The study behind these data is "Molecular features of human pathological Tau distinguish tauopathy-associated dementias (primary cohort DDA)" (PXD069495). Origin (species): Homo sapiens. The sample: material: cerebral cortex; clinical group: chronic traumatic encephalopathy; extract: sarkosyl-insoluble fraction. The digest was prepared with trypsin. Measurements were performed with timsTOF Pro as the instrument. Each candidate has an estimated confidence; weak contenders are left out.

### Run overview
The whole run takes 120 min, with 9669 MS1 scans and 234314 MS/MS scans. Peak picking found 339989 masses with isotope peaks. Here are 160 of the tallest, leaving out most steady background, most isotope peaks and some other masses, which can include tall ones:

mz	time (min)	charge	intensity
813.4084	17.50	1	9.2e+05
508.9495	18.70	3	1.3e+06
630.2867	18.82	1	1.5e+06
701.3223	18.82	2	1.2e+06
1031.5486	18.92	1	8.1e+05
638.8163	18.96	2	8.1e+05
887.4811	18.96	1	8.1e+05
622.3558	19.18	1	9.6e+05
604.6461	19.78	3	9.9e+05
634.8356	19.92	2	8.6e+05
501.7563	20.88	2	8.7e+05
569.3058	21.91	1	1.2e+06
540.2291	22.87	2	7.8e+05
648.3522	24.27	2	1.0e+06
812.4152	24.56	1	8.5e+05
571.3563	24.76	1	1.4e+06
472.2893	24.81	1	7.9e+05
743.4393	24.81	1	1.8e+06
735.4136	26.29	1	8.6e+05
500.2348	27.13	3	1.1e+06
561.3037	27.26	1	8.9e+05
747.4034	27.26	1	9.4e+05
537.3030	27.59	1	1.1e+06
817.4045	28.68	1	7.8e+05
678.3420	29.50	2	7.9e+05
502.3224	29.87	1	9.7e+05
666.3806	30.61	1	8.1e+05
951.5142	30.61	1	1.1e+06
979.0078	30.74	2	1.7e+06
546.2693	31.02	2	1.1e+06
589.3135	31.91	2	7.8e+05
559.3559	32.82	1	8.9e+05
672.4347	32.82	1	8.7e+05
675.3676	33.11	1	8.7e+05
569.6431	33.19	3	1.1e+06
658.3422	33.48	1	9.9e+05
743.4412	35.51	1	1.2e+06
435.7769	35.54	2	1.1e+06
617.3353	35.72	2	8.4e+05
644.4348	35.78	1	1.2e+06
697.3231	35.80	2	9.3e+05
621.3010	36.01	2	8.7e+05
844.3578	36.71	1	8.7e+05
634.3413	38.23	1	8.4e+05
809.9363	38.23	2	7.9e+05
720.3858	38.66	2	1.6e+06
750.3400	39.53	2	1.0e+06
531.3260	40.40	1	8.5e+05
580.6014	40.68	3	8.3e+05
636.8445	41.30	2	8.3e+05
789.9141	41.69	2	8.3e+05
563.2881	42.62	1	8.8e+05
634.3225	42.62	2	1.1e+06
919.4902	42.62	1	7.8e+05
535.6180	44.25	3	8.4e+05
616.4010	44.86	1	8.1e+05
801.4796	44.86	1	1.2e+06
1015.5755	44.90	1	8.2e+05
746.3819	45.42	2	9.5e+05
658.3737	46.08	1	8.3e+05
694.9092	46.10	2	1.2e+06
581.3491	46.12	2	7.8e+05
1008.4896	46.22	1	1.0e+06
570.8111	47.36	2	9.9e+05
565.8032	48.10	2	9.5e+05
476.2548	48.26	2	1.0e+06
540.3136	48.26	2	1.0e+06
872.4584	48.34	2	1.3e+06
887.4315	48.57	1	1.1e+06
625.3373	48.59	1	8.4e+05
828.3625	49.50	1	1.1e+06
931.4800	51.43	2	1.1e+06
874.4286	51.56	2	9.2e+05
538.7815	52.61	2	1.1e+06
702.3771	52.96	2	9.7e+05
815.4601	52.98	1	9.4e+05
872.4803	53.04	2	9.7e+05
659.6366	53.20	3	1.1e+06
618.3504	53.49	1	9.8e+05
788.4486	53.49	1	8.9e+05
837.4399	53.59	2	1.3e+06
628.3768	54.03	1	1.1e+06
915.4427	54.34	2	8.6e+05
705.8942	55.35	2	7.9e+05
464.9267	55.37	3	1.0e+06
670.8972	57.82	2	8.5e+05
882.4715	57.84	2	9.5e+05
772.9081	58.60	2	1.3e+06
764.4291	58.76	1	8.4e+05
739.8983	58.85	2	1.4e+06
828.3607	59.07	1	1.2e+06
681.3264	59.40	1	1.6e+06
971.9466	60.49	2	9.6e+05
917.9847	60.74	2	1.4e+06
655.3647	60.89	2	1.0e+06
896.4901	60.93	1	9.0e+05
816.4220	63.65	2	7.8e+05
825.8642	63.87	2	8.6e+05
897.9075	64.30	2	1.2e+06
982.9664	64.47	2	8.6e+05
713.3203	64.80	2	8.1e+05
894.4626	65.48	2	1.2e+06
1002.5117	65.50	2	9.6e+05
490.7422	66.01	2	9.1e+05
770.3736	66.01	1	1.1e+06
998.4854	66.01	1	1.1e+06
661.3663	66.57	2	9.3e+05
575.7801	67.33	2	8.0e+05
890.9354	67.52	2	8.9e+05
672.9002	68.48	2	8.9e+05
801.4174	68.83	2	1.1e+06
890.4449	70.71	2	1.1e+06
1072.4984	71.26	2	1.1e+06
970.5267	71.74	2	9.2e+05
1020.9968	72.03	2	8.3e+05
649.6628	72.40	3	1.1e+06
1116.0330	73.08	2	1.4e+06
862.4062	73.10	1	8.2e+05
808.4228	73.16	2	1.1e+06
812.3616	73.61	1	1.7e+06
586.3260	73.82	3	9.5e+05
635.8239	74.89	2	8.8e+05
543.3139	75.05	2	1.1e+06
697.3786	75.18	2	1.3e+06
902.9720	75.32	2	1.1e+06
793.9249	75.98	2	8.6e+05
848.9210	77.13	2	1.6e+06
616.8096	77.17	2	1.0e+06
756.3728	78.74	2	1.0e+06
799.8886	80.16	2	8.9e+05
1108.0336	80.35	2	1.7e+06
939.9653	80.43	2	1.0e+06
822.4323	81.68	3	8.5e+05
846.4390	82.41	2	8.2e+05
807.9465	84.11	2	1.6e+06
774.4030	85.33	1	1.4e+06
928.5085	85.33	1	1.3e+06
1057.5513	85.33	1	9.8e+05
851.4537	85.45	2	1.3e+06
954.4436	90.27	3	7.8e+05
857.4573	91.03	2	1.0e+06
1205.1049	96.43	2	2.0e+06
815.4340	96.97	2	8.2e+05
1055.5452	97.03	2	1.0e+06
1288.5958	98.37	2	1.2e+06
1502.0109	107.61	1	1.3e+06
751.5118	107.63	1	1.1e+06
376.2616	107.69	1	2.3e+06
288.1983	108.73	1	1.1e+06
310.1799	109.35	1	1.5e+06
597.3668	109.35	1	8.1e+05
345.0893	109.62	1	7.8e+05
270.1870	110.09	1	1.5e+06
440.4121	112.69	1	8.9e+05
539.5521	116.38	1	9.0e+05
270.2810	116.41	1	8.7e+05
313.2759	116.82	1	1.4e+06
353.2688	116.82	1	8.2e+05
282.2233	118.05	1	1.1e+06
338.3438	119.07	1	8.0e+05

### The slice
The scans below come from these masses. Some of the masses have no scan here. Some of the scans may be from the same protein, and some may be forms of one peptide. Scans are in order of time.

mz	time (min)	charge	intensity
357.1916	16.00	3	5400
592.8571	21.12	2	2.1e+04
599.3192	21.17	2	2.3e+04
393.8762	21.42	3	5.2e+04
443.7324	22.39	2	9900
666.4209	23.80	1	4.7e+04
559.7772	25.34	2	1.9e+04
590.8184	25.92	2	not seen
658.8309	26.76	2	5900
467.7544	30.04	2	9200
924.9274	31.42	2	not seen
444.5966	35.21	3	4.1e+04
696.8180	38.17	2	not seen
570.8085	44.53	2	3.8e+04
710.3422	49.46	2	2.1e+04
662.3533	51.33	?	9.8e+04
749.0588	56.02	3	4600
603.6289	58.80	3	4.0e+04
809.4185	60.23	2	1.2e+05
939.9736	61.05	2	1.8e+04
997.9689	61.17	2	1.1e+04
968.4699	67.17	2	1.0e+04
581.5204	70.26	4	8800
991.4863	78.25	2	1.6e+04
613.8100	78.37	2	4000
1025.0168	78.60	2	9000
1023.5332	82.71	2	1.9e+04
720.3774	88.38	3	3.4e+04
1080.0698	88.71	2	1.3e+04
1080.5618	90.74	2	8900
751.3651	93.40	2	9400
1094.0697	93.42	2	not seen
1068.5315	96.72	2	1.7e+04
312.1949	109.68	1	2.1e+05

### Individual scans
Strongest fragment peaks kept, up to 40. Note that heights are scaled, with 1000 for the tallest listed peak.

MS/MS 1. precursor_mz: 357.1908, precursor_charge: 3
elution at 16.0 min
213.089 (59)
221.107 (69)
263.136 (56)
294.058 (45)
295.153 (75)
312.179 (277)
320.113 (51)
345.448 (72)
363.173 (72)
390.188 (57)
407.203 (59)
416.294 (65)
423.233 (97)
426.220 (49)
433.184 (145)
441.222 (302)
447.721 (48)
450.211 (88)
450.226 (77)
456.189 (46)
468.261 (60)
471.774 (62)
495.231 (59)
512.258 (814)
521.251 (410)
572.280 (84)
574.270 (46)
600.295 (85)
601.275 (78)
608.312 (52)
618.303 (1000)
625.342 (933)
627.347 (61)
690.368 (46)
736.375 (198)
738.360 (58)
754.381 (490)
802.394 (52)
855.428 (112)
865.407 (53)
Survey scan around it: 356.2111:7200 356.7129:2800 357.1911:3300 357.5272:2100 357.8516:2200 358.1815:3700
What it could be: {"ITTELAEHR": "99%"}
From: PH and SEC7 domain-containing protein 3 (PSD3, Q9NYI0)
Ion assignments: 295.153 [y2-NH3], 312.179 [y2], 441.222 [y3], 495.231 [y4-NH3], 512.258 [y4], 608.312 [y5-NH3], 625.342 [y5], 736.375 [y6-H2O], 754.381 [y6], 855.428 [y7]

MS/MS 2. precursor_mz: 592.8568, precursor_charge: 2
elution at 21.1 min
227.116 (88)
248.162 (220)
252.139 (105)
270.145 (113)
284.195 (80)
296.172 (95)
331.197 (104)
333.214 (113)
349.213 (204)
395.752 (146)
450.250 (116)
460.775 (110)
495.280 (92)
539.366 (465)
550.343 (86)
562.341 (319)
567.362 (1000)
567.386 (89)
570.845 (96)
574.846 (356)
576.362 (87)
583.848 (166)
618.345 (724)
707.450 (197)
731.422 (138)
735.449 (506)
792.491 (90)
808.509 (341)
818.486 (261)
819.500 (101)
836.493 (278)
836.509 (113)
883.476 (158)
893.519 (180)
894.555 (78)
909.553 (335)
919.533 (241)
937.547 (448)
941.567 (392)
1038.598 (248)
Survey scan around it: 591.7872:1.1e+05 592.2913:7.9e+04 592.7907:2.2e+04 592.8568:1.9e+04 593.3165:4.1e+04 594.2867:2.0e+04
What it could be: {"SRPLLPATTTK": "99%"}
From: PH and SEC7 domain-containing protein 3 (PSD3, Q9NYI0)
Ion assignments: 227.116 [b2-NH3], 248.162 [y2], 270.145 [int PAT], 331.197 [y3-H2O], 349.213 [y3], 450.250 [y4], 539.366 [a5], 550.343 [b5-NH3], 567.362 [b5], 583.848 [precursor-H2O²⁺], 618.345 [y6], 731.422 [y7], 735.449 [b7], 808.509 [a8], 818.486 [b8-H2O], 836.493 [b8], 909.553 [a9], 919.533 [b9-H2O], 937.547 [b9], 941.567 [y9], 1038.598 [b10]

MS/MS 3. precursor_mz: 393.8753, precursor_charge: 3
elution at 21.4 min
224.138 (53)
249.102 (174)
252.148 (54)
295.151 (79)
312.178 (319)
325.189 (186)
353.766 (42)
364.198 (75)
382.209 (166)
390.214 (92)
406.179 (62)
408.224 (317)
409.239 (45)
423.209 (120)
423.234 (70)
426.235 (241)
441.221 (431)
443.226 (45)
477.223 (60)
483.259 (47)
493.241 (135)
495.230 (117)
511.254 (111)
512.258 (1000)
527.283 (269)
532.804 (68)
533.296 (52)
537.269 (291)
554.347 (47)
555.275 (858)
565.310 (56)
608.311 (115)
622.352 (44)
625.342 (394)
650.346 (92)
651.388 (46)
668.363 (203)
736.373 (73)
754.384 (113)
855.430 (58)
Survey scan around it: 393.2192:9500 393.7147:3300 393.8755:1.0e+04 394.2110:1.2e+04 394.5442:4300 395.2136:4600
Against scan 1, the neutral mass is about 110.05 Da heavier. Shared peaks include that scan's y2, y3, y4, y5, y6 and y7.
What it could be: {"QIT[Dehydrated]TELAEHR": "75%", "QITT[Dehydrated]ELAEHR": "10%"}
From: PH and SEC7 domain-containing protein 3 (PSD3, Q9NYI0)
Ion assignments (best match): 224.138 [b2-H2O], 295.151 [y2-NH3], 312.178 [y2], 325.189 [b3], 408.224 [b4-H2O], 423.209 [y3-H2O], 426.235 [b4], 441.221 [y3], 495.230 [y4-NH3], 512.258 [y4], 527.283 [a5], 537.269 [b5-H2O], 555.275 [b5], 608.311 [y5-NH3], 625.342 [y5], 650.346 [b6-H2O], 668.363 [b6], 736.373 [y6-H2O], 754.384 [y6], 855.430 [y7]

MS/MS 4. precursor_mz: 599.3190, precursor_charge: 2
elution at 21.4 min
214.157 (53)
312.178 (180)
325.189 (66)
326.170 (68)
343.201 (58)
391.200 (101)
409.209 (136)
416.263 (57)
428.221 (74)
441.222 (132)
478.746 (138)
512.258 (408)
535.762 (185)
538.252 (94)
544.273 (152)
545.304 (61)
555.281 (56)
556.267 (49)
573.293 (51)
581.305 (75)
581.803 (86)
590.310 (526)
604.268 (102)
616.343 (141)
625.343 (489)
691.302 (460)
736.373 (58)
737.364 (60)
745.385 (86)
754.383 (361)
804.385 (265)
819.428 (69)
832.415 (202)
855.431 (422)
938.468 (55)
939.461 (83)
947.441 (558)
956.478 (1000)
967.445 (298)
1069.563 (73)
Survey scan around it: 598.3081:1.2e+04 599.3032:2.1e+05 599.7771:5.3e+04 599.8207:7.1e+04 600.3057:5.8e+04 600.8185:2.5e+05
Compared with scan 1, the neutral mass is about 128.07 Da heavier. Shared peaks include that scan's y2, y3, y4, y5, y6 and y7.
What it could be: {"QITTELAEHR": "99%"}
From: PH and SEC7 domain-containing protein 3 (PSD3, Q9NYI0)
Ion assignments: 214.157 [a2], 312.178 [y2], 325.189 [b3-H2O], 326.170 [b3-NH3], 343.201 [b3], 428.221 [y7²⁺], 441.222 [y3], 478.746 [y8²⁺], 512.258 [y4], 555.281 [b5-H2O], 556.267 [b5-NH3], 573.293 [b5], 590.310 [precursor-H2O²⁺], 625.343 [y5], 736.373 [y6-H2O], 737.364 [y6-NH3], 754.383 [y6], 855.431 [y7], 938.468 [y8-H2O], 939.461 [y8-NH3], 956.478 [y8], 1069.563 [y9]
Probable second peptide in the scan: TEYLSNADER, 2+, precursor 599.28. Ions: 604.268 [y5], 691.302 [y6], 804.385 [y7], 967.445 [y8]

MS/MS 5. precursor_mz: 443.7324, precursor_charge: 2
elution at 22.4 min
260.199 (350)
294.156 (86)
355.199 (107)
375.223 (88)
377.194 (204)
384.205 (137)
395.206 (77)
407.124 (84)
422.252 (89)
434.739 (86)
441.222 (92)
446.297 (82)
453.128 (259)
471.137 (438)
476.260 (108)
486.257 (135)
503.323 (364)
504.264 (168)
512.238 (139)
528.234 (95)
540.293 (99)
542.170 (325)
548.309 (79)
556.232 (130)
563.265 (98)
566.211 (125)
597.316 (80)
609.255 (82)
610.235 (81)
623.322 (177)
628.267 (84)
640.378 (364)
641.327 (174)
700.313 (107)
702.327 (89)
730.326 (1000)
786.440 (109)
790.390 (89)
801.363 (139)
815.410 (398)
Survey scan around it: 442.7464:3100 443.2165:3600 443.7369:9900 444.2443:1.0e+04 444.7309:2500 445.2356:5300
What it could be: {"ALS[Dehydrated]EEDLK": "45%", "ALSE[Dehydrated]EDLK": "40%"}
From: PH and SEC7 domain-containing protein 3 (PSD3, Q9NYI0)
Ion assignments (best match): 260.199 [y2], 375.223 [y3], 486.257 [y4-H2O], 504.264 [y4], 512.238 [b5], 609.255 [b6-H2O], 702.327 [y6], 815.410 [y7]

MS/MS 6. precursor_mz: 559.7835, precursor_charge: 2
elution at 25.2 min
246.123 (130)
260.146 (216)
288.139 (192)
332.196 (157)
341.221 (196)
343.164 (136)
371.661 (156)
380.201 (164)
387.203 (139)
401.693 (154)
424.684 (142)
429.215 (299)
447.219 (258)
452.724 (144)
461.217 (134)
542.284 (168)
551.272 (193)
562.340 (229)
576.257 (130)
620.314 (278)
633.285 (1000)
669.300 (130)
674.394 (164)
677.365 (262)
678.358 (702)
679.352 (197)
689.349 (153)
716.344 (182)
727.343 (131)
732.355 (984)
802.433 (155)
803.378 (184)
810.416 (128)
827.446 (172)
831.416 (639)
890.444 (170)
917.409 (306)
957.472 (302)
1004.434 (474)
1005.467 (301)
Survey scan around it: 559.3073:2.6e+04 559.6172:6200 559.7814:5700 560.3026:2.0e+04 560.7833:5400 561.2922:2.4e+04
What it could be: {"IC[Propionamide]VVGEN[Deamidated]GAGK": "98%"}
From: ATP-binding cassette sub-family F member 3 (ABCF3, Q9NUQ8)
Ion assignments: 260.146 [a2], 288.139 [b2], 332.196 [y4], 387.203 [b3], 447.219 [y5], 551.272 [precursor-NH3²⁺], 576.257 [y6], 633.285 [y7], 732.355 [y8], 831.416 [y9], 1005.467 [y10]

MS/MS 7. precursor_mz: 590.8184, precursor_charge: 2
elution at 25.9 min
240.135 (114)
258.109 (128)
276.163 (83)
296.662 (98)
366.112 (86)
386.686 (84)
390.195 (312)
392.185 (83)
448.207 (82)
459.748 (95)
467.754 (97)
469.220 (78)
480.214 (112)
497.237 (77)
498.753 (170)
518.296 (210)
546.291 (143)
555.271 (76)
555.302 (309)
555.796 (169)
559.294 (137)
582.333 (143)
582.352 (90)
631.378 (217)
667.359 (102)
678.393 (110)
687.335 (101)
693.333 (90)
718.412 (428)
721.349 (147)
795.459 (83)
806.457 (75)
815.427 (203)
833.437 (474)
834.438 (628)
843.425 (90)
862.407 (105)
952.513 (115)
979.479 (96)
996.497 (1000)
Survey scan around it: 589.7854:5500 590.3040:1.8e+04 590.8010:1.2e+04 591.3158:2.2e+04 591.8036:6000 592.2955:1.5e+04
What it could be: {"ALYN[Deamidated]SIKNEK": "99%"}
From: PH and SEC7 domain-containing protein 3 (PSD3, Q9NYI0)
Ion assignments: 390.195 [y3], 498.753 [y8²⁺], 518.296 [y4], 546.291 [y9-H2O²⁺], 555.302 [y9²⁺], 631.378 [y5], 718.412 [y6], 815.427 [y7-H2O], 833.437 [y7], 979.479 [y8-NH3], 996.497 [y8]

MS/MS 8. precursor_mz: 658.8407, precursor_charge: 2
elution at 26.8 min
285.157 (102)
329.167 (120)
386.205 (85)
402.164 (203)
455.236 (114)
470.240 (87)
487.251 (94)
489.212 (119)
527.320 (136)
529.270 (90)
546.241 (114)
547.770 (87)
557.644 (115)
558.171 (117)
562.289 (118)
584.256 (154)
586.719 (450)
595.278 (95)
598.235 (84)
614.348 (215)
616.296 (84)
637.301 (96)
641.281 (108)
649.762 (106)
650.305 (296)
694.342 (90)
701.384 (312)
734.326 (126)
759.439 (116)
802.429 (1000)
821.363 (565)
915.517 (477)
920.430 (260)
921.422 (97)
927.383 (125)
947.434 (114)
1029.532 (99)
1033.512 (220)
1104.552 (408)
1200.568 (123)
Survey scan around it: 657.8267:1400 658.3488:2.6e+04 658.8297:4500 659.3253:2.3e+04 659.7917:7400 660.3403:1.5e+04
What it could be: {"SGEQITSSPVSPK": "90%"}
From: Inositol hexakisphosphate and diphosphoinositol-pentakisphosphate kinase 2 (PPIP5K2, O43314)
Ion assignments: 402.164 [b4], 527.320 [y5], 614.348 [y6], 616.296 [b6], 701.384 [y7], 802.429 [y8], 915.517 [y9]

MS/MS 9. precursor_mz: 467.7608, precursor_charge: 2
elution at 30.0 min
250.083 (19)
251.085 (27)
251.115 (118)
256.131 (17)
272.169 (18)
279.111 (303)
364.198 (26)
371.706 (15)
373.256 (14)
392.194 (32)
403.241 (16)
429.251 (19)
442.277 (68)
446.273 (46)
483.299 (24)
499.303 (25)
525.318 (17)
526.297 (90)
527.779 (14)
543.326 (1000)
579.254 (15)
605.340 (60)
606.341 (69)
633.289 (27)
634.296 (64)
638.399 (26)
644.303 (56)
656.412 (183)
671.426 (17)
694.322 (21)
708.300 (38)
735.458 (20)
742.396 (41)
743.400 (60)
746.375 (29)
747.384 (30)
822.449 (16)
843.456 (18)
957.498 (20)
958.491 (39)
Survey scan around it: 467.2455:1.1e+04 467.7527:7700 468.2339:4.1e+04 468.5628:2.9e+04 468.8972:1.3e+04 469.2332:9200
What it could be: no peptide assigned

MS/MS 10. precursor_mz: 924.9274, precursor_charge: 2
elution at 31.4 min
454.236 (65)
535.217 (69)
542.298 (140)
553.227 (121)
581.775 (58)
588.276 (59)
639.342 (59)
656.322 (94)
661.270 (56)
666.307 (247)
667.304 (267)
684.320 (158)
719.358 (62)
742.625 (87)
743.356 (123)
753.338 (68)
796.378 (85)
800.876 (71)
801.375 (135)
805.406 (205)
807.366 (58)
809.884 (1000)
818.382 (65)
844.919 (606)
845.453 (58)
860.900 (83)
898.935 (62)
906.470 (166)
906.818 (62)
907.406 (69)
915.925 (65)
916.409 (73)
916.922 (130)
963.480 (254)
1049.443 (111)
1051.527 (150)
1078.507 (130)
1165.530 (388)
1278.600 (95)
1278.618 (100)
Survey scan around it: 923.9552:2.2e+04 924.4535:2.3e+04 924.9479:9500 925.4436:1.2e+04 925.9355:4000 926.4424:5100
What it could be: {"ETPENLSN[Deamidated]GTSSNVEAAK": "90%"}
From: PH and SEC7 domain-containing protein 3 (PSD3, Q9NYI0)
Ion assignments: 553.227 [b5-H2O], 656.322 [a6], 666.307 [b6-H2O], 667.304 [b6-NH3], 684.320 [b6], 753.338 [b7-H2O], 800.876 [y16-H2O²⁺], 801.375 [y16-NH3²⁺], 805.406 [y8], 809.884 [y16²⁺], 906.470 [y9], 915.925 [precursor-H2O²⁺], 916.409 [precursor-NH3²⁺], 963.480 [y10], 1078.507 [y11], 1165.530 [y12], 1278.618 [y13]

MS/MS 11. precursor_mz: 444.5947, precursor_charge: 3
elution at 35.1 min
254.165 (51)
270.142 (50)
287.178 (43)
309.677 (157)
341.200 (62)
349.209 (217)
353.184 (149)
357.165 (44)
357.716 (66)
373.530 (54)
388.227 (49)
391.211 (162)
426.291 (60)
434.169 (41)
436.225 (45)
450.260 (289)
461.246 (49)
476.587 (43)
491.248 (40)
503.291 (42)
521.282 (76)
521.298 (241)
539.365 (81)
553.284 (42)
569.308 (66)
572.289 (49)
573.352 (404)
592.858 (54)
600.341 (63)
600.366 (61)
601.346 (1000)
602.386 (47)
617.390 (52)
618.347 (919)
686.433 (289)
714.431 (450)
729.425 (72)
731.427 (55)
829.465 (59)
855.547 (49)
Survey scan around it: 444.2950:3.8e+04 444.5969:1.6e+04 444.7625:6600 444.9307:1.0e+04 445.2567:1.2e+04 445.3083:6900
Compared with scan 2, the neutral mass is about 147.06 Da heavier. Shared peaks include scan 2's y3, y4, y6 and y7. Moved by the same mass: scan 2's b5 to 714.431 (b6 here).
What it could be: {"FSRPLLPATTTK": "99%"}
From: PH and SEC7 domain-containing protein 3 (PSD3, Q9NYI0)
Ion assignments: 309.677 [y6²⁺], 349.209 [y3], 357.716 [b6²⁺], 391.211 [b3], 450.260 [y4], 503.291 [y5-H2O], 521.298 [y5], 573.352 [a5], 592.858 [y11²⁺], 600.341 [y6-H2O], 601.346 [b5], 618.347 [y6], 686.433 [a6], 714.431 [b6], 731.427 [y7]

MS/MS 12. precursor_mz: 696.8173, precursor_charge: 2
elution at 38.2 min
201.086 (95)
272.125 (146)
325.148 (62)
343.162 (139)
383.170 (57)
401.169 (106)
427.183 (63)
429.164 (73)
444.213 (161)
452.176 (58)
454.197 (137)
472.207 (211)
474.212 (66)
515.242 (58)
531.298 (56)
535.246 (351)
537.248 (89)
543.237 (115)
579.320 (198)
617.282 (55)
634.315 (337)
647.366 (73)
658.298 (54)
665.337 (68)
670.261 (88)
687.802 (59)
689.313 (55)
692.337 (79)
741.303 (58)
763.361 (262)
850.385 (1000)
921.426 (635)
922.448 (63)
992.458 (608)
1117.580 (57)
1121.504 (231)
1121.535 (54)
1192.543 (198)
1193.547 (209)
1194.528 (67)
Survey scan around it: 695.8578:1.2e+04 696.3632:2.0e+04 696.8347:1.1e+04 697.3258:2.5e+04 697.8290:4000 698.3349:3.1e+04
What it could be: {"AEAEAASEVWC[Propionamide]R": "99%"}
From: Arf-GAP domain and FG repeat-containing protein 2 (AGFG2, O95081)
Ion assignments: 201.086 [b2], 272.125 [b3], 343.162 [int AEAA], 401.169 [b4], 444.213 [a5], 454.197 [b5-H2O], 472.207 [b5], 535.246 [y3], 543.237 [b6], 617.282 [y4-NH3], 634.315 [y4], 687.802 [precursor-H2O²⁺], 741.303 [b8-H2O], 763.361 [y5], 850.385 [y6], 921.426 [y7], 992.458 [y8], 1121.504 [y9], 1192.543 [y10], 1193.547 [y10 iso1]

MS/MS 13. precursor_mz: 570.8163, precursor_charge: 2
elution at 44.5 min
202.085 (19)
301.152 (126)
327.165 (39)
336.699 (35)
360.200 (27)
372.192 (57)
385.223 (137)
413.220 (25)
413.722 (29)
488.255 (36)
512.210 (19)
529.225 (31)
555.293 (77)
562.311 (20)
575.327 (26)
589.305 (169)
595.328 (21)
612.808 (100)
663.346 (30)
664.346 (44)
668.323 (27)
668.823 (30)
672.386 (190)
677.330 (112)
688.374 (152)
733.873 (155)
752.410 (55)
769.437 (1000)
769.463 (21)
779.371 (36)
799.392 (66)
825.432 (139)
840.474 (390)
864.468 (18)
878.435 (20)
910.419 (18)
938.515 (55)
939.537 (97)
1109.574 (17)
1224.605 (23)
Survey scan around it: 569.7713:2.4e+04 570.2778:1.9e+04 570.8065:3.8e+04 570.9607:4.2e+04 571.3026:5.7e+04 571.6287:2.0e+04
What it could be: {"SNVAPPC[Propionamide]ILR": "99%"}
From: Microtubule-associated protein RP/EB family member 3 (MAPRE3, Q9UPY8)
Ion assignments: 202.085 [b2], 301.152 [b3], 336.699 [y5²⁺], 372.192 [b4], 385.223 [y6²⁺], 575.327 [y4], 595.328 [int PPC[Propionamide]IL], 672.386 [y5], 752.410 [y6-NH3], 769.437 [y6], 840.474 [y7], 939.537 [y8]

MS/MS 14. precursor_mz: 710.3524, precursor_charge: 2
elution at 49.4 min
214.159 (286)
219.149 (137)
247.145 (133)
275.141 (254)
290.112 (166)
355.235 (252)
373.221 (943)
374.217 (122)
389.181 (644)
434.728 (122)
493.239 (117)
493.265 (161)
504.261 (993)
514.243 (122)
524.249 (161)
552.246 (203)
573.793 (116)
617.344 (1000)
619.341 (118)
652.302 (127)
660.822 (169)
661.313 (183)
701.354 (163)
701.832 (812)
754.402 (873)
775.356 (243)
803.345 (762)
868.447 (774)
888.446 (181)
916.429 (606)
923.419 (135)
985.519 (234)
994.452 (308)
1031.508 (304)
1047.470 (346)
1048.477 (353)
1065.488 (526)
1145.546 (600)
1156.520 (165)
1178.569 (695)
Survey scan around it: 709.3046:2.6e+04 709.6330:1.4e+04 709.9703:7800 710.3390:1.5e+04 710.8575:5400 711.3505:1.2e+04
What it could be: unknown

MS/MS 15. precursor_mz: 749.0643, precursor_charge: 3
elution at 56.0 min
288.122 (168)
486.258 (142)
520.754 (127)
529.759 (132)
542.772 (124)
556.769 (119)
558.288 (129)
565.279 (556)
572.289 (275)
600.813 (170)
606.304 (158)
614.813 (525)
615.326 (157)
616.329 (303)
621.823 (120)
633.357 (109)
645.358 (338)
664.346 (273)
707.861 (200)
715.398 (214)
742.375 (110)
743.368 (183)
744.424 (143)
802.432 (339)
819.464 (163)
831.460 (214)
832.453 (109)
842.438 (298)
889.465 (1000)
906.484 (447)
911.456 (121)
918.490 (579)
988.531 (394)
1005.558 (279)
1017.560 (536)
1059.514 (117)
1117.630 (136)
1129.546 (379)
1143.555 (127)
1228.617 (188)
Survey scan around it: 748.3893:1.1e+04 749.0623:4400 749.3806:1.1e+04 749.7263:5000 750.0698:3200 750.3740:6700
What it could be: {"ASSKPATSGPSSAVVPNTSSR[Deamidated]KK": "50%", "ASSKPATSGPSSAVVPN[Deamidated]TSSRKK": "5%"}
From: Inositol hexakisphosphate and diphosphoinositol-pentakisphosphate kinase 2 (PPIP5K2, O43314), if the peptide is right
Ion assignments (best match): 520.754 [b12-H2O²⁺], 529.759 [b12²⁺], 556.769 [b13-NH3²⁺], 565.279 [b13²⁺], 606.304 [b14-NH3²⁺], 614.813 [b14²⁺], 664.346 [b15²⁺], 918.490 [y8], 1017.560 [y9], 1129.546 [b13], 1228.617 [b14]

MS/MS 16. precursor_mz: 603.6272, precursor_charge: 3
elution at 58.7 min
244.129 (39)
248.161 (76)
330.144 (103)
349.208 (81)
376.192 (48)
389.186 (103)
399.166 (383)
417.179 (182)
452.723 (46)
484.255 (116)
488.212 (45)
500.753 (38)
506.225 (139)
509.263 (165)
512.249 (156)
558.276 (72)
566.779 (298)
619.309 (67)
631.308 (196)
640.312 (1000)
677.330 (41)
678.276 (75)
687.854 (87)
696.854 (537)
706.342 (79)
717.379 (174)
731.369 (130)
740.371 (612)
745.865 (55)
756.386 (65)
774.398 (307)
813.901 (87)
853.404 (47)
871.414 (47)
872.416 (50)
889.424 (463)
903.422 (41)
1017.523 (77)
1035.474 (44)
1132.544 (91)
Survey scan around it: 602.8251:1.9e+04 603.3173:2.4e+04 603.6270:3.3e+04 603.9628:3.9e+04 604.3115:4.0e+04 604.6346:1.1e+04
What it could be: no peptide assigned

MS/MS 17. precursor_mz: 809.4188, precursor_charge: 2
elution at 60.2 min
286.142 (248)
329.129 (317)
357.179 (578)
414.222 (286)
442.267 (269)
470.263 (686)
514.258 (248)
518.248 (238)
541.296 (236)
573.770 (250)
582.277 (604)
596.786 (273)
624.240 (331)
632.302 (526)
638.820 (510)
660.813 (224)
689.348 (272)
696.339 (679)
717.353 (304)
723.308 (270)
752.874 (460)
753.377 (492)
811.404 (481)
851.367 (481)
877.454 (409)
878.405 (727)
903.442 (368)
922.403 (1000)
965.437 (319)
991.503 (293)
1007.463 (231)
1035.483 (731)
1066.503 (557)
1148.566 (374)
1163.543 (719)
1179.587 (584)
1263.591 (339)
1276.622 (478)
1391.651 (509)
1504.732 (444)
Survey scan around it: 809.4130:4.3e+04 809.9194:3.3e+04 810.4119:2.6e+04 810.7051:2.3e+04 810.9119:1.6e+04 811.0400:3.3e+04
What it could be: {"INELIQGNMQRC[Propionamide]K": "90%"}
From: Histone deacetylase complex subunit SAP130 (SAP130, Q9H0E3)
Ion assignments: 357.179 [b3], 442.267 [a4], 470.263 [b4], 518.248 [y8²⁺], 752.874 [y12²⁺], 753.377 [y12²⁺ iso1], 1035.483 [y8], 1148.566 [y9], 1504.732 [y12]

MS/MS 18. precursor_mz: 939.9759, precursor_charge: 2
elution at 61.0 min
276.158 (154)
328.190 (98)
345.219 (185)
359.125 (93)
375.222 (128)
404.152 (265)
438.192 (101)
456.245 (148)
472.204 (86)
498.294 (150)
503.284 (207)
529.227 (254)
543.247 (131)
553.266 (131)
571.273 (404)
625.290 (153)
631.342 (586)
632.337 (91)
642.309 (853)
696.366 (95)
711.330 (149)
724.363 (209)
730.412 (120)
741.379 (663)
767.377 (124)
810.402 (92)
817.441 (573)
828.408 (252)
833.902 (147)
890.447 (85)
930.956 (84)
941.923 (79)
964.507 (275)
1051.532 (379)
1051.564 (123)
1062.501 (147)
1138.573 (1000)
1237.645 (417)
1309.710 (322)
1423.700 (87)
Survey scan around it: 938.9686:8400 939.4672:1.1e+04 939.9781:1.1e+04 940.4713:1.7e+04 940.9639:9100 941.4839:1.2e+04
What it could be: {"VLDQDAVSSFSVQQVEK": "99%"}
From: PH and SEC7 domain-containing protein 3 (PSD3, Q9NYI0)
Ion assignments: 276.158 [y2], 328.190 [b3], 375.222 [y3], 456.245 [b4], 472.204 [int LDQD], 503.284 [y4], 553.266 [b5-H2O], 571.273 [b5], 625.290 [b6-NH3], 631.342 [y5], 642.309 [b6], 724.363 [b7-NH3], 730.412 [y6], 741.379 [b7], 767.377 [y14-H2O²⁺], 810.402 [b8-H2O], 817.441 [y7], 828.408 [b8], 833.902 [y15²⁺], 890.447 [y16²⁺], 930.956 [precursor-H2O²⁺], 964.507 [y8], 1051.532 [y9], 1062.501 [b10], 1138.573 [y10], 1237.645 [y11], 1423.700 [y13]

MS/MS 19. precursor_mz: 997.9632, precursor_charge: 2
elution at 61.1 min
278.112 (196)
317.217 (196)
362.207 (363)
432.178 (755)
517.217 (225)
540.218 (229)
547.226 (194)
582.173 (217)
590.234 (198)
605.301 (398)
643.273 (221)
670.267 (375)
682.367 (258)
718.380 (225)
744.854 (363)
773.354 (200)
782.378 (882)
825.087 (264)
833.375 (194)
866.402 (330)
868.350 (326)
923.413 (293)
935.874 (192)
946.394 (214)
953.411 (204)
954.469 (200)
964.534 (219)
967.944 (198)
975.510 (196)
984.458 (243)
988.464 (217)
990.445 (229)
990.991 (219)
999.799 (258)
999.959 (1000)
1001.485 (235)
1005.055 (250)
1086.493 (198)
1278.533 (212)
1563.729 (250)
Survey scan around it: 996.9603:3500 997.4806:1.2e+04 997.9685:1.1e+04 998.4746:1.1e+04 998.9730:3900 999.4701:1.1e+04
What it could be: {"DTQSPSTC[Propionamide]SEGLLGWSQK": "60%"}
From: 182 kDa tankyrase-1-binding protein (TNKS1BP1, Q9C0C2), if the peptide is right
Ion assignments: 362.207 [y3], 432.178 [b4], 605.301 [y5], 718.380 [y6], 782.378 [y14²⁺], 1563.729 [y14]

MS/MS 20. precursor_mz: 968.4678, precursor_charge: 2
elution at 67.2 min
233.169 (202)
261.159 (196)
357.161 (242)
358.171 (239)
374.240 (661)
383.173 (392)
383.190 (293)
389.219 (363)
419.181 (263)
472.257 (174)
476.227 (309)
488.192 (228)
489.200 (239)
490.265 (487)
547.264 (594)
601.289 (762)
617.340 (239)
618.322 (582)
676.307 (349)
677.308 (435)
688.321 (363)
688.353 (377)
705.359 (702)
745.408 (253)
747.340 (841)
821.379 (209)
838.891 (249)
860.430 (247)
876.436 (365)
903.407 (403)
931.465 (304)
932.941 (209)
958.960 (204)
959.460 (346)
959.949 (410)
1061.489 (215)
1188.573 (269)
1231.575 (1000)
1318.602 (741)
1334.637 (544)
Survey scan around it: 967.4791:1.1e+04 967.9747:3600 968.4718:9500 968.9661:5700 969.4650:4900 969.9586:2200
What it could be: {"LFQTQSPEEMQGWINK": "99%"}
From: PH and SEC7 domain-containing protein 3 (PSD3, Q9NYI0)
Ion assignments: 233.169 [a2], 261.159 [b2], 358.171 [int QTQ], 374.240 [y3], 389.219 [b3], 472.257 [b4-H2O], 490.265 [b4], 601.289 [b5-NH3], 617.340 [y5], 618.322 [b5], 688.321 [b6-NH3], 705.359 [b6], 745.408 [y6], 876.436 [y7], 903.407 [y15-NH3²⁺], 931.465 [b8], 959.460 [precursor-H2O²⁺], 959.949 [precursor-NH3²⁺], 1231.575 [y10], 1318.602 [y11]

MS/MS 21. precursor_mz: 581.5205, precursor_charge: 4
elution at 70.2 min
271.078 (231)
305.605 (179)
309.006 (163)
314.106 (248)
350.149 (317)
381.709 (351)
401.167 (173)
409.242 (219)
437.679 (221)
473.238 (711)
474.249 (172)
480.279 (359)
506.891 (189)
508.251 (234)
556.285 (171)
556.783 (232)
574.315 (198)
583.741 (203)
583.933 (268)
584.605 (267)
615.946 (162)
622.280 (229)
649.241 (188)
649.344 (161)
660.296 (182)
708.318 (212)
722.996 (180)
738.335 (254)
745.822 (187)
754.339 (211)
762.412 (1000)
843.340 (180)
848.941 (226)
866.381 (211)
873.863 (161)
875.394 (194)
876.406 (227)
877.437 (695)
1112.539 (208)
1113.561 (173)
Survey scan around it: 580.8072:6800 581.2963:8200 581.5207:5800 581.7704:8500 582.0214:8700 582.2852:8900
What it could be: {"IGSTTNPFLDIPHDPNAAVYK with an iron(III) ion in place of three protons (+52.911 Da); the site is not settled": "40%"}
From: PH and SEC7 domain-containing protein 3 (PSD3, Q9NYI0), if the peptide is right
Ion assignments: 381.709 [y7²⁺], 409.242 [y3], 480.279 [y4], 556.285 [y10²⁺], 556.783 [y10²⁺ iso1], 583.933 [y15³⁺], 762.412 [y7], 866.381 [y15-H2O²⁺], 875.394 [y15²⁺], 877.437 [y8]

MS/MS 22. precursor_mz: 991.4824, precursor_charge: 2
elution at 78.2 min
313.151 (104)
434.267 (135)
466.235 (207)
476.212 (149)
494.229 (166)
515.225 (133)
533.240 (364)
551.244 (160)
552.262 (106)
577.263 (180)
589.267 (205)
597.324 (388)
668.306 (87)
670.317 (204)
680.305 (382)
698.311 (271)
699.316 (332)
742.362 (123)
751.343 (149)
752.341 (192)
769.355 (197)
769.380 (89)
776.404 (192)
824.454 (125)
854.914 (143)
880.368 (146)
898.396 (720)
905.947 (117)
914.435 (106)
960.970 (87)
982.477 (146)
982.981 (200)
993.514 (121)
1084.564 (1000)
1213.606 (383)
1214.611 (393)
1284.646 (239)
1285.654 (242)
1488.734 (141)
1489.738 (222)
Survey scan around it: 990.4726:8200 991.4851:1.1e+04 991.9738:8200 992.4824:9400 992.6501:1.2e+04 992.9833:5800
What it could be: {"TATGYGFAEPYNLYSSLK": "99%"}
From: Phosphatidylinositol 3-kinase regulatory subunit alpha (PIK3R1, P27986)
Ion assignments: 313.151 [b4-H2O], 434.267 [y4], 476.212 [b5-H2O], 494.229 [b5], 533.240 [b6-H2O], 551.244 [b6], 597.324 [y5], 670.317 [a7], 680.305 [b7-H2O], 698.311 [b7], 751.343 [b8-H2O], 769.355 [b8], 824.454 [y7], 854.914 [y15²⁺], 880.368 [b9-H2O], 898.396 [b9], 982.477 [precursor-H2O²⁺], 982.981 [precursor-NH3²⁺], 1084.564 [y9], 1213.606 [y10], 1214.611 [y10 iso1], 1284.646 [y11], 1285.654 [y11 iso1], 1488.734 [y13], 1489.738 [y13 iso1]

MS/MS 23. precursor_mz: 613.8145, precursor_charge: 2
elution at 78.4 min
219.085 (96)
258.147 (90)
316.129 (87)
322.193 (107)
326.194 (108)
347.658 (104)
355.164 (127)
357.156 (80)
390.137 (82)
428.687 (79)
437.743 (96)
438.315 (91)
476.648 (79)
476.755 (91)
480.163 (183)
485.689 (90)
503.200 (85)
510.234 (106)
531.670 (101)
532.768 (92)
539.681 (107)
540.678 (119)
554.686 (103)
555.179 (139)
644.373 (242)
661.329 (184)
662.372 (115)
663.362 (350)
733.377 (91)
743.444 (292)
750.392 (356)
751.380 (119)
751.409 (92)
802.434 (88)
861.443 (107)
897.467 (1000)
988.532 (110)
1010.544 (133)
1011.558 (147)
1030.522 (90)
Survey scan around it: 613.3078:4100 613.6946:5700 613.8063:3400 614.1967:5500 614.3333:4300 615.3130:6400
What it could be: {"SEIFSPMLFR": "99%"}
From: Phosphatidylinositol 3-kinase regulatory subunit alpha (PIK3R1, P27986)
Ion assignments: 322.193 [y2], 661.329 [b6], 663.362 [y5], 733.377 [y6-NH3], 750.392 [y6], 897.467 [y7], 1010.544 [y8]

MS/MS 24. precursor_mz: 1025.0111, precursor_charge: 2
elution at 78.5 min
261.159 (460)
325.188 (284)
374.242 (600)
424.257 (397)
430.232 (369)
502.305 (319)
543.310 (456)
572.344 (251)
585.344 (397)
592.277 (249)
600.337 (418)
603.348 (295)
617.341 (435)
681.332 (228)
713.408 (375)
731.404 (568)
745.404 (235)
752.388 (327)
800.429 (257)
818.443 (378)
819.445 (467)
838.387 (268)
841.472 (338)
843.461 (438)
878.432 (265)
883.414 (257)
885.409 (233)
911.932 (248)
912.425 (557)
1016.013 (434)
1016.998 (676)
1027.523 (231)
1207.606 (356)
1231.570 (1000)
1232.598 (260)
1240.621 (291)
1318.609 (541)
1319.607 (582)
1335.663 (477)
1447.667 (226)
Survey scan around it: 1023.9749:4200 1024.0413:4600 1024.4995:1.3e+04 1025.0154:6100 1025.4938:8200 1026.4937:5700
Relative to scan 20, this peptide measures about 113.09 Da heavier. Shared peaks include that scan's y5, y6, y10 and y11. Shifted by that mass: that scan's b2 to 374.242 (b3 here), b3 to 502.305 (b4 here), b4 to 603.348 (b5 here), b5 to 731.404 (b6 here), b6 to 818.443 (b7 here).
What it could be: {"LLFQTQSPEEMQGWINK": "99%"}
From: PH and SEC7 domain-containing protein 3 (PSD3, Q9NYI0)
Ion assignments: 261.159 [y2], 374.242 [b3], 502.305 [b4], 585.344 [b5-H2O], 603.348 [b5], 617.341 [y5], 713.408 [b6-H2O], 731.404 [b6], 745.404 [y6], 800.429 [b7-H2O], 818.443 [b7], 838.387 [y14²⁺], 911.932 [y15²⁺], 1016.013 [precursor-H2O²⁺], 1027.523 [b9-NH3], 1231.570 [y10], 1318.609 [y11], 1319.607 [y11 iso1]

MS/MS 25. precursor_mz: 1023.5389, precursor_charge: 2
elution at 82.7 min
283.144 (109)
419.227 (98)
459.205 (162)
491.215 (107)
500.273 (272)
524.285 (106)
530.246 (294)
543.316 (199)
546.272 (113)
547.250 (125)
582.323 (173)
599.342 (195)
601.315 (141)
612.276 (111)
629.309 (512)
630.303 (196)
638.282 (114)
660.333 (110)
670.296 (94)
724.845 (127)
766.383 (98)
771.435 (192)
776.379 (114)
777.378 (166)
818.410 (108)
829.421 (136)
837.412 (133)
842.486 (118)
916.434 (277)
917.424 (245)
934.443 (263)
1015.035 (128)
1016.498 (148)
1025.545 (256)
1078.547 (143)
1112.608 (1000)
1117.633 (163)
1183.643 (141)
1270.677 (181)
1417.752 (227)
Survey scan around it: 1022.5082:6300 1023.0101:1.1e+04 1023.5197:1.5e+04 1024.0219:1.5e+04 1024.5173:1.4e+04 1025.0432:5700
What it could be: {"NC[Propionamide]VAAVFSAPPFPAAIGSQK": "90%"}
From: PH and SEC7 domain-containing protein 3 (PSD3, Q9NYI0)
Ion assignments: 419.227 [y4], 459.205 [b4], 530.246 [b5], 601.315 [a6], 612.276 [b6-NH3], 629.309 [b6], 771.435 [y8], 776.379 [b7], 916.434 [b9-H2O], 917.424 [b9-NH3], 934.443 [b9], 1112.608 [y11], 1183.643 [y12], 1270.677 [y13], 1417.752 [y14]

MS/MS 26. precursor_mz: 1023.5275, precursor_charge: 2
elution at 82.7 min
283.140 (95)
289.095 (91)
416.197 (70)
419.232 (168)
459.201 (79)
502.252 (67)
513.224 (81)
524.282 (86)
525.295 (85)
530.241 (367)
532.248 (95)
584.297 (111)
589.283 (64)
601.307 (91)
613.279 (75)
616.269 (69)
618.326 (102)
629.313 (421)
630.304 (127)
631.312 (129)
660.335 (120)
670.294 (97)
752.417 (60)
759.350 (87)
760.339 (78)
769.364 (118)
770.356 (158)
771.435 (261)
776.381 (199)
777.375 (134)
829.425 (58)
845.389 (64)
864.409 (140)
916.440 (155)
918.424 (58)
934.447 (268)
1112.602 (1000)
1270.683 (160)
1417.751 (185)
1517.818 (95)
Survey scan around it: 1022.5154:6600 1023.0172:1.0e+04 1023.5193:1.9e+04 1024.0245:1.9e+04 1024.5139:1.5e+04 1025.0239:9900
The same precursor as scan 25 and at about the same time. The peaks in common include scan 25's b6, b7, b9, y4, y8, y11, y13 and y14.
What it could be: {"NC[Propionamide]VAAVFSAPPFPAAIGSQK": "90%"}
From: PH and SEC7 domain-containing protein 3 (PSD3, Q9NYI0)
Ion assignments: 289.095 [b2], 416.197 [int C[Propionamide]VAA], 419.232 [y4], 459.201 [b4], 530.241 [b5], 629.313 [b6], 759.350 [b7-NH3], 771.435 [y8], 776.381 [b7], 845.389 [b8-H2O], 916.440 [b9-H2O], 934.447 [b9], 1112.602 [y11], 1270.683 [y13], 1417.751 [y14]

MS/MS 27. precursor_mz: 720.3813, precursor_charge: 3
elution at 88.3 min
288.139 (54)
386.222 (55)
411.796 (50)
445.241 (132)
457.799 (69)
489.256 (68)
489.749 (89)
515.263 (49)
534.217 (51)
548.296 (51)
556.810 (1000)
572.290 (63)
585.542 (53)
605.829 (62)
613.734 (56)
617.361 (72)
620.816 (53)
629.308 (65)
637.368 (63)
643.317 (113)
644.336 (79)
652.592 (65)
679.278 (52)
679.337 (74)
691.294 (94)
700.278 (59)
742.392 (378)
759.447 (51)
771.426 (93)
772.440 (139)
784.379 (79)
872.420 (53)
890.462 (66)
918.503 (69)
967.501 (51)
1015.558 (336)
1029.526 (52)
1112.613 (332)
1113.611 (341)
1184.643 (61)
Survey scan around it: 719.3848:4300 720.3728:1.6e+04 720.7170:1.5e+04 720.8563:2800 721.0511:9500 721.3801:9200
Compared with scan 25, this peptide measures about 113.06 Da heavier. The peaks in common include scan 25's y8 and y11. Moved by the same mass: that scan's b5 to 643.317 (b6 here).
What it could be: {"INC[Propionamide]VAAVFSAPPFPAAIGSQK": "90%"}
From: PH and SEC7 domain-containing protein 3 (PSD3, Q9NYI0)
Ion assignments: 386.222 [y8²⁺], 548.296 [y11-NH3²⁺], 556.810 [y11²⁺], 572.290 [b5], 643.317 [b6], 742.392 [b7], 771.426 [y8], 918.503 [y9], 1015.558 [y10], 1029.526 [b10-H2O], 1112.613 [y11], 1113.611 [y11 iso1]

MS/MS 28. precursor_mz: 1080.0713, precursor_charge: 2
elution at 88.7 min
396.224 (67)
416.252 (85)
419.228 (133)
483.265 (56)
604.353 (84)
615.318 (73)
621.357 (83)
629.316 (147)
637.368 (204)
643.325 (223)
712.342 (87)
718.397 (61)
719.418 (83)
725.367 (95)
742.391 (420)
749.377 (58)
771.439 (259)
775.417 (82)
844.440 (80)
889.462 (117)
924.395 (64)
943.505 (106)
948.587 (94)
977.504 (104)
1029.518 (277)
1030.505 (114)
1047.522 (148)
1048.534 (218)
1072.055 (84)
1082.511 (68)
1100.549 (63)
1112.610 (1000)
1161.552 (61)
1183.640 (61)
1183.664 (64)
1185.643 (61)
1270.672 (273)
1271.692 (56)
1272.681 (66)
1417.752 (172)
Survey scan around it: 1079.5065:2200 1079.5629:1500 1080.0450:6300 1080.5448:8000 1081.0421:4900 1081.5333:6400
Same neutral mass as scan 27, at another charge and at about the same time. The peaks in common include scan 27's b6, b7, y8 and y11.
What it could be: {"INC[Propionamide]VAAVFSAPPFPAAIGSQK": "90%"}
From: PH and SEC7 domain-containing protein 3 (PSD3, Q9NYI0)
Ion assignments: 419.228 [y4], 643.325 [b6], 725.367 [b7-NH3], 742.391 [b7], 771.439 [y8], 889.462 [b8], 1029.518 [b10-H2O], 1030.505 [b10-NH3], 1047.522 [b10], 1112.610 [y11], 1183.640 [y12], 1270.672 [y13], 1417.752 [y14]

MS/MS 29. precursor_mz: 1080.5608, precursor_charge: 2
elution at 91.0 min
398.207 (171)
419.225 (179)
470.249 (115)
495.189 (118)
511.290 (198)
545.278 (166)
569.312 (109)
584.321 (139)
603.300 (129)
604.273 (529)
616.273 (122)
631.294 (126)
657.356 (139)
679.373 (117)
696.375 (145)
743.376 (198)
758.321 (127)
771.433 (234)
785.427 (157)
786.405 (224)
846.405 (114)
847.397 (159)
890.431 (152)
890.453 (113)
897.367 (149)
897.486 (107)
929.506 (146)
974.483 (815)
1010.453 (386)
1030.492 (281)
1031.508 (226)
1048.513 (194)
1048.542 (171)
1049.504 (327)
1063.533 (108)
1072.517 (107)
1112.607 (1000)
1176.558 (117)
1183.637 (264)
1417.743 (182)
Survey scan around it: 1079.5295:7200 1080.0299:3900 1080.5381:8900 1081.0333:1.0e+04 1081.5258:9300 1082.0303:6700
Relative to scan 28, this peptide measures about 0.98 Da heavier. The peaks in common include scan 28's y4, y8, y11, y12 and y14. Shifted by that mass: scan 28's b7 to 743.376, b8 to 890.453, b10 to 1048.513.
What it could be: {"IN[Deamidated]C[Propionamide]VAAVFSAPPFPAAIGSQK": "85%"}
From: PH and SEC7 domain-containing protein 3 (PSD3, Q9NYI0)
Ion assignments: 419.225 [y4], 657.356 [y7-NH3], 743.376 [b7], 771.433 [y8], 785.427 [y16-H2O²⁺], 890.453 [b8], 1030.492 [b10-H2O], 1048.513 [b10], 1112.607 [y11], 1183.637 [y12], 1417.743 [y14]

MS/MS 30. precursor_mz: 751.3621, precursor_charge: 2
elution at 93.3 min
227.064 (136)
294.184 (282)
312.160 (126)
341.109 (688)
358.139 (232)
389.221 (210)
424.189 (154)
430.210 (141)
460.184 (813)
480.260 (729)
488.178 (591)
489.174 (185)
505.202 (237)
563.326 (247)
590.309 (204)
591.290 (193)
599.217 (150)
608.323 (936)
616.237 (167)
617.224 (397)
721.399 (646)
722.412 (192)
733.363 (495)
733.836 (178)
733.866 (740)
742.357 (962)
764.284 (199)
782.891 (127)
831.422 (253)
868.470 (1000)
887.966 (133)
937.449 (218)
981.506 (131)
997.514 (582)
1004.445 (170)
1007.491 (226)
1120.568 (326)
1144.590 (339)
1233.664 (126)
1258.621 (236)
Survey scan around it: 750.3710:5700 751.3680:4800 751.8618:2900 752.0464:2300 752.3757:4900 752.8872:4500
What it could be: {"QDNFEFIQWFK": "99%"}
From: Microtubule-associated protein RP/EB family member 3 (MAPRE3, Q9UPY8)
Ion assignments: 227.064 [b2-NH3], 294.184 [y2], 341.109 [b3-NH3], 358.139 [b3], 389.221 [int FIQ], 424.189 [int FEF], 480.260 [y3], 488.178 [b4-NH3], 505.202 [b4], 590.309 [y4-H2O], 591.290 [y4-NH3], 608.323 [y4], 616.237 [b5-H2O], 617.224 [b5-NH3], 721.399 [y5], 742.357 [precursor-H2O²⁺], 764.284 [b6-NH3], 868.470 [y6], 997.514 [y7], 1004.445 [b8-H2O], 1144.590 [y8], 1258.621 [y9]

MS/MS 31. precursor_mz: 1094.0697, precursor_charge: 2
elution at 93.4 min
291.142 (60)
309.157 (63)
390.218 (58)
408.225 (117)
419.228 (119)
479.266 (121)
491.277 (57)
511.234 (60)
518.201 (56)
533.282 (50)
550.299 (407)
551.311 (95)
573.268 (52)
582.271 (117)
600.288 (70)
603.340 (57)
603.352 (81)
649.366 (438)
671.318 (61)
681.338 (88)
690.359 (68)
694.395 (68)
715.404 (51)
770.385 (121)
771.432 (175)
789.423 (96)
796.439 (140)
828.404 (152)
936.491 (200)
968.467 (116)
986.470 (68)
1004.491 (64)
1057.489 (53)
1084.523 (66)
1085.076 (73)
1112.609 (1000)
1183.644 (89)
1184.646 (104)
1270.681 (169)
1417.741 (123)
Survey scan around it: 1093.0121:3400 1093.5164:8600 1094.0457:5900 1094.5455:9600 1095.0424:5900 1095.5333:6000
What it could be: {"[Formyl]-INC[Propionamide]VAAVFSAPPFPAAIGSQK": "35%"}
From: PH and SEC7 domain-containing protein 3 (PSD3, Q9NYI0), if the peptide is right
Ion assignments: 419.228 [y4], 511.234 [b4-H2O], 582.271 [b5-H2O], 600.288 [b5], 603.352 [y6], 671.318 [b6], 770.385 [b7], 771.432 [y8], 986.470 [b9-H2O], 1004.491 [b9], 1085.076 [precursor-H2O²⁺], 1112.609 [y11], 1183.644 [y12], 1184.646 [y12 iso1], 1270.681 [y13], 1417.741 [y14]

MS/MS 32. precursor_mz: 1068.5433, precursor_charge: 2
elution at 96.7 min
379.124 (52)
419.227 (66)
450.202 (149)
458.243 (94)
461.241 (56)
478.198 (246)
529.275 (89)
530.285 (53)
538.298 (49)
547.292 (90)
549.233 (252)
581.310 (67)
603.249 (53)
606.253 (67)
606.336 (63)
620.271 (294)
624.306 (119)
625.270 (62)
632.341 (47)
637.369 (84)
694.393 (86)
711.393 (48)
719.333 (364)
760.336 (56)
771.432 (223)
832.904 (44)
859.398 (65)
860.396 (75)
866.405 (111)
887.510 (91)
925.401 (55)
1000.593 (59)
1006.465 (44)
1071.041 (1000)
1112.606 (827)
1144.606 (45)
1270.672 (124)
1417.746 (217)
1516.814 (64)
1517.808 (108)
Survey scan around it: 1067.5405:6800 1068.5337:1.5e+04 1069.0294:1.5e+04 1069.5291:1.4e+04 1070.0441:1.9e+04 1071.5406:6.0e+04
What it could be: {"INC[Trioxidation]VAAVFSAPPFPAAIGSQK": "40%"}
From: PH and SEC7 domain-containing protein 3 (PSD3, Q9NYI0), if the peptide is right
Ion assignments: 379.124 [b3], 419.227 [y4], 450.202 [a4], 478.198 [b4], 549.233 [b5], 581.310 [int PPFPAA], 603.249 [b6-NH3], 620.271 [b6], 719.333 [b7], 771.432 [y8], 866.405 [b8], 1006.465 [b10-H2O], 1112.606 [y11], 1270.672 [y13], 1417.746 [y14], 1516.814 [y15], 1517.808 [y15 iso1]

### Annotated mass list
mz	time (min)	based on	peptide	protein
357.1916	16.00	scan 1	ITTELAEHR	PSD3
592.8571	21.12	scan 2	SRPLLPATTTK	PSD3
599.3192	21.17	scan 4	QITTELAEHR	PSD3
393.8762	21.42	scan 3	QIT[Dehydrated]TELAEHR (site uncertain)	PSD3
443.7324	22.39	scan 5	ALS[Dehydrated]EEDLK (site uncertain)	PSD3
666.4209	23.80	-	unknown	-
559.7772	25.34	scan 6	IC[Propionamide]VVGEN[Deamidated]GAGK	ABCF3
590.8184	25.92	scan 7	ALYN[Deamidated]SIKNEK	PSD3
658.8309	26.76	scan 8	SGEQITSSPVSPK	PPIP5K2
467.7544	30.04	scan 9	unknown	-
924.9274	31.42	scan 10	ETPENLSN[Deamidated]GTSSNVEAAK	PSD3
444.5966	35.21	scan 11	FSRPLLPATTTK	PSD3
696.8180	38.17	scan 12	AEAEAASEVWC[Propionamide]R	AGFG2
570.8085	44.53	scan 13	SNVAPPC[Propionamide]ILR	MAPRE3
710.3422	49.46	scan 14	unknown	-
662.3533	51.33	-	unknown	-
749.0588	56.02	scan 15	ASSKPATSGPSSAVVPNTSSR[Deamidated]KK (uncertain)	PPIP5K2, if the peptide is right
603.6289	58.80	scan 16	unknown	-
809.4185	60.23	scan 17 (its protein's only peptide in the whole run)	INELIQGNMQRC[Propionamide]K	SAP130 (rests on one peptide)
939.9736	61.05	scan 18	VLDQDAVSSFSVQQVEK	PSD3
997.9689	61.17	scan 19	DTQSPSTC[Propionamide]SEGLLGWSQK (uncertain)	TNKS1BP1, if the peptide is right
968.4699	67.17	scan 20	LFQTQSPEEMQGWINK	PSD3
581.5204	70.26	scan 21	IGSTTNPFLDIPHDPNAAVYK plus an iron(III) ion in place of three protons (+52.911 Da), site not determined (only a guess)	PSD3, if the peptide is right
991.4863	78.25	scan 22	TATGYGFAEPYNLYSSLK	PIK3R1
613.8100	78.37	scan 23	SEIFSPMLFR	PIK3R1
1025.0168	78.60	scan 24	LLFQTQSPEEMQGWINK	PSD3
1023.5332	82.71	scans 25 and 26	NC[Propionamide]VAAVFSAPPFPAAIGSQK	PSD3
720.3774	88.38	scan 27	INC[Propionamide]VAAVFSAPPFPAAIGSQK	PSD3
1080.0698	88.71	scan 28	INC[Propionamide]VAAVFSAPPFPAAIGSQK	PSD3
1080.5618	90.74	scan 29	IN[Deamidated]C[Propionamide]VAAVFSAPPFPAAIGSQK	PSD3
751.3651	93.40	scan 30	QDNFEFIQWFK	MAPRE3
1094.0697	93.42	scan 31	[Formyl]-INC[Propionamide]VAAVFSAPPFPAAIGSQK (only a guess)	PSD3, if the peptide is right
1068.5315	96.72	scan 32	INC[Trioxidation]VAAVFSAPPFPAAIGSQK (only a guess)	PSD3, if the peptide is right
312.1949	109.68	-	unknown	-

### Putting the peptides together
- Scans 1, 2, 3, 4, 5, 7, 10, 11, 18, 20, 24, 25, 26, 27, 28 and 29: 12 peptides of PH and SEC7 domain-containing protein 3 (PSD3, Q9NYI0). These scans cover residues 155-171, 569-586, 726-735, 836-843, 876-913, 915-926 and 942-951 of its 1048 residues. Scans 21, 31 and 32 may belong here too.
- Scans 13 and 30: 2 peptides of Microtubule-associated protein RP/EB family member 3 (MAPRE3, Q9UPY8). These scans cover residues 102-112 and 176-185 of its 281 residues.
- Scans 22 and 23: 2 peptides of Phosphatidylinositol 3-kinase regulatory subunit alpha (PIK3R1, P27986). These scans cover residues 265-274 and 675-692 of its 724 residues.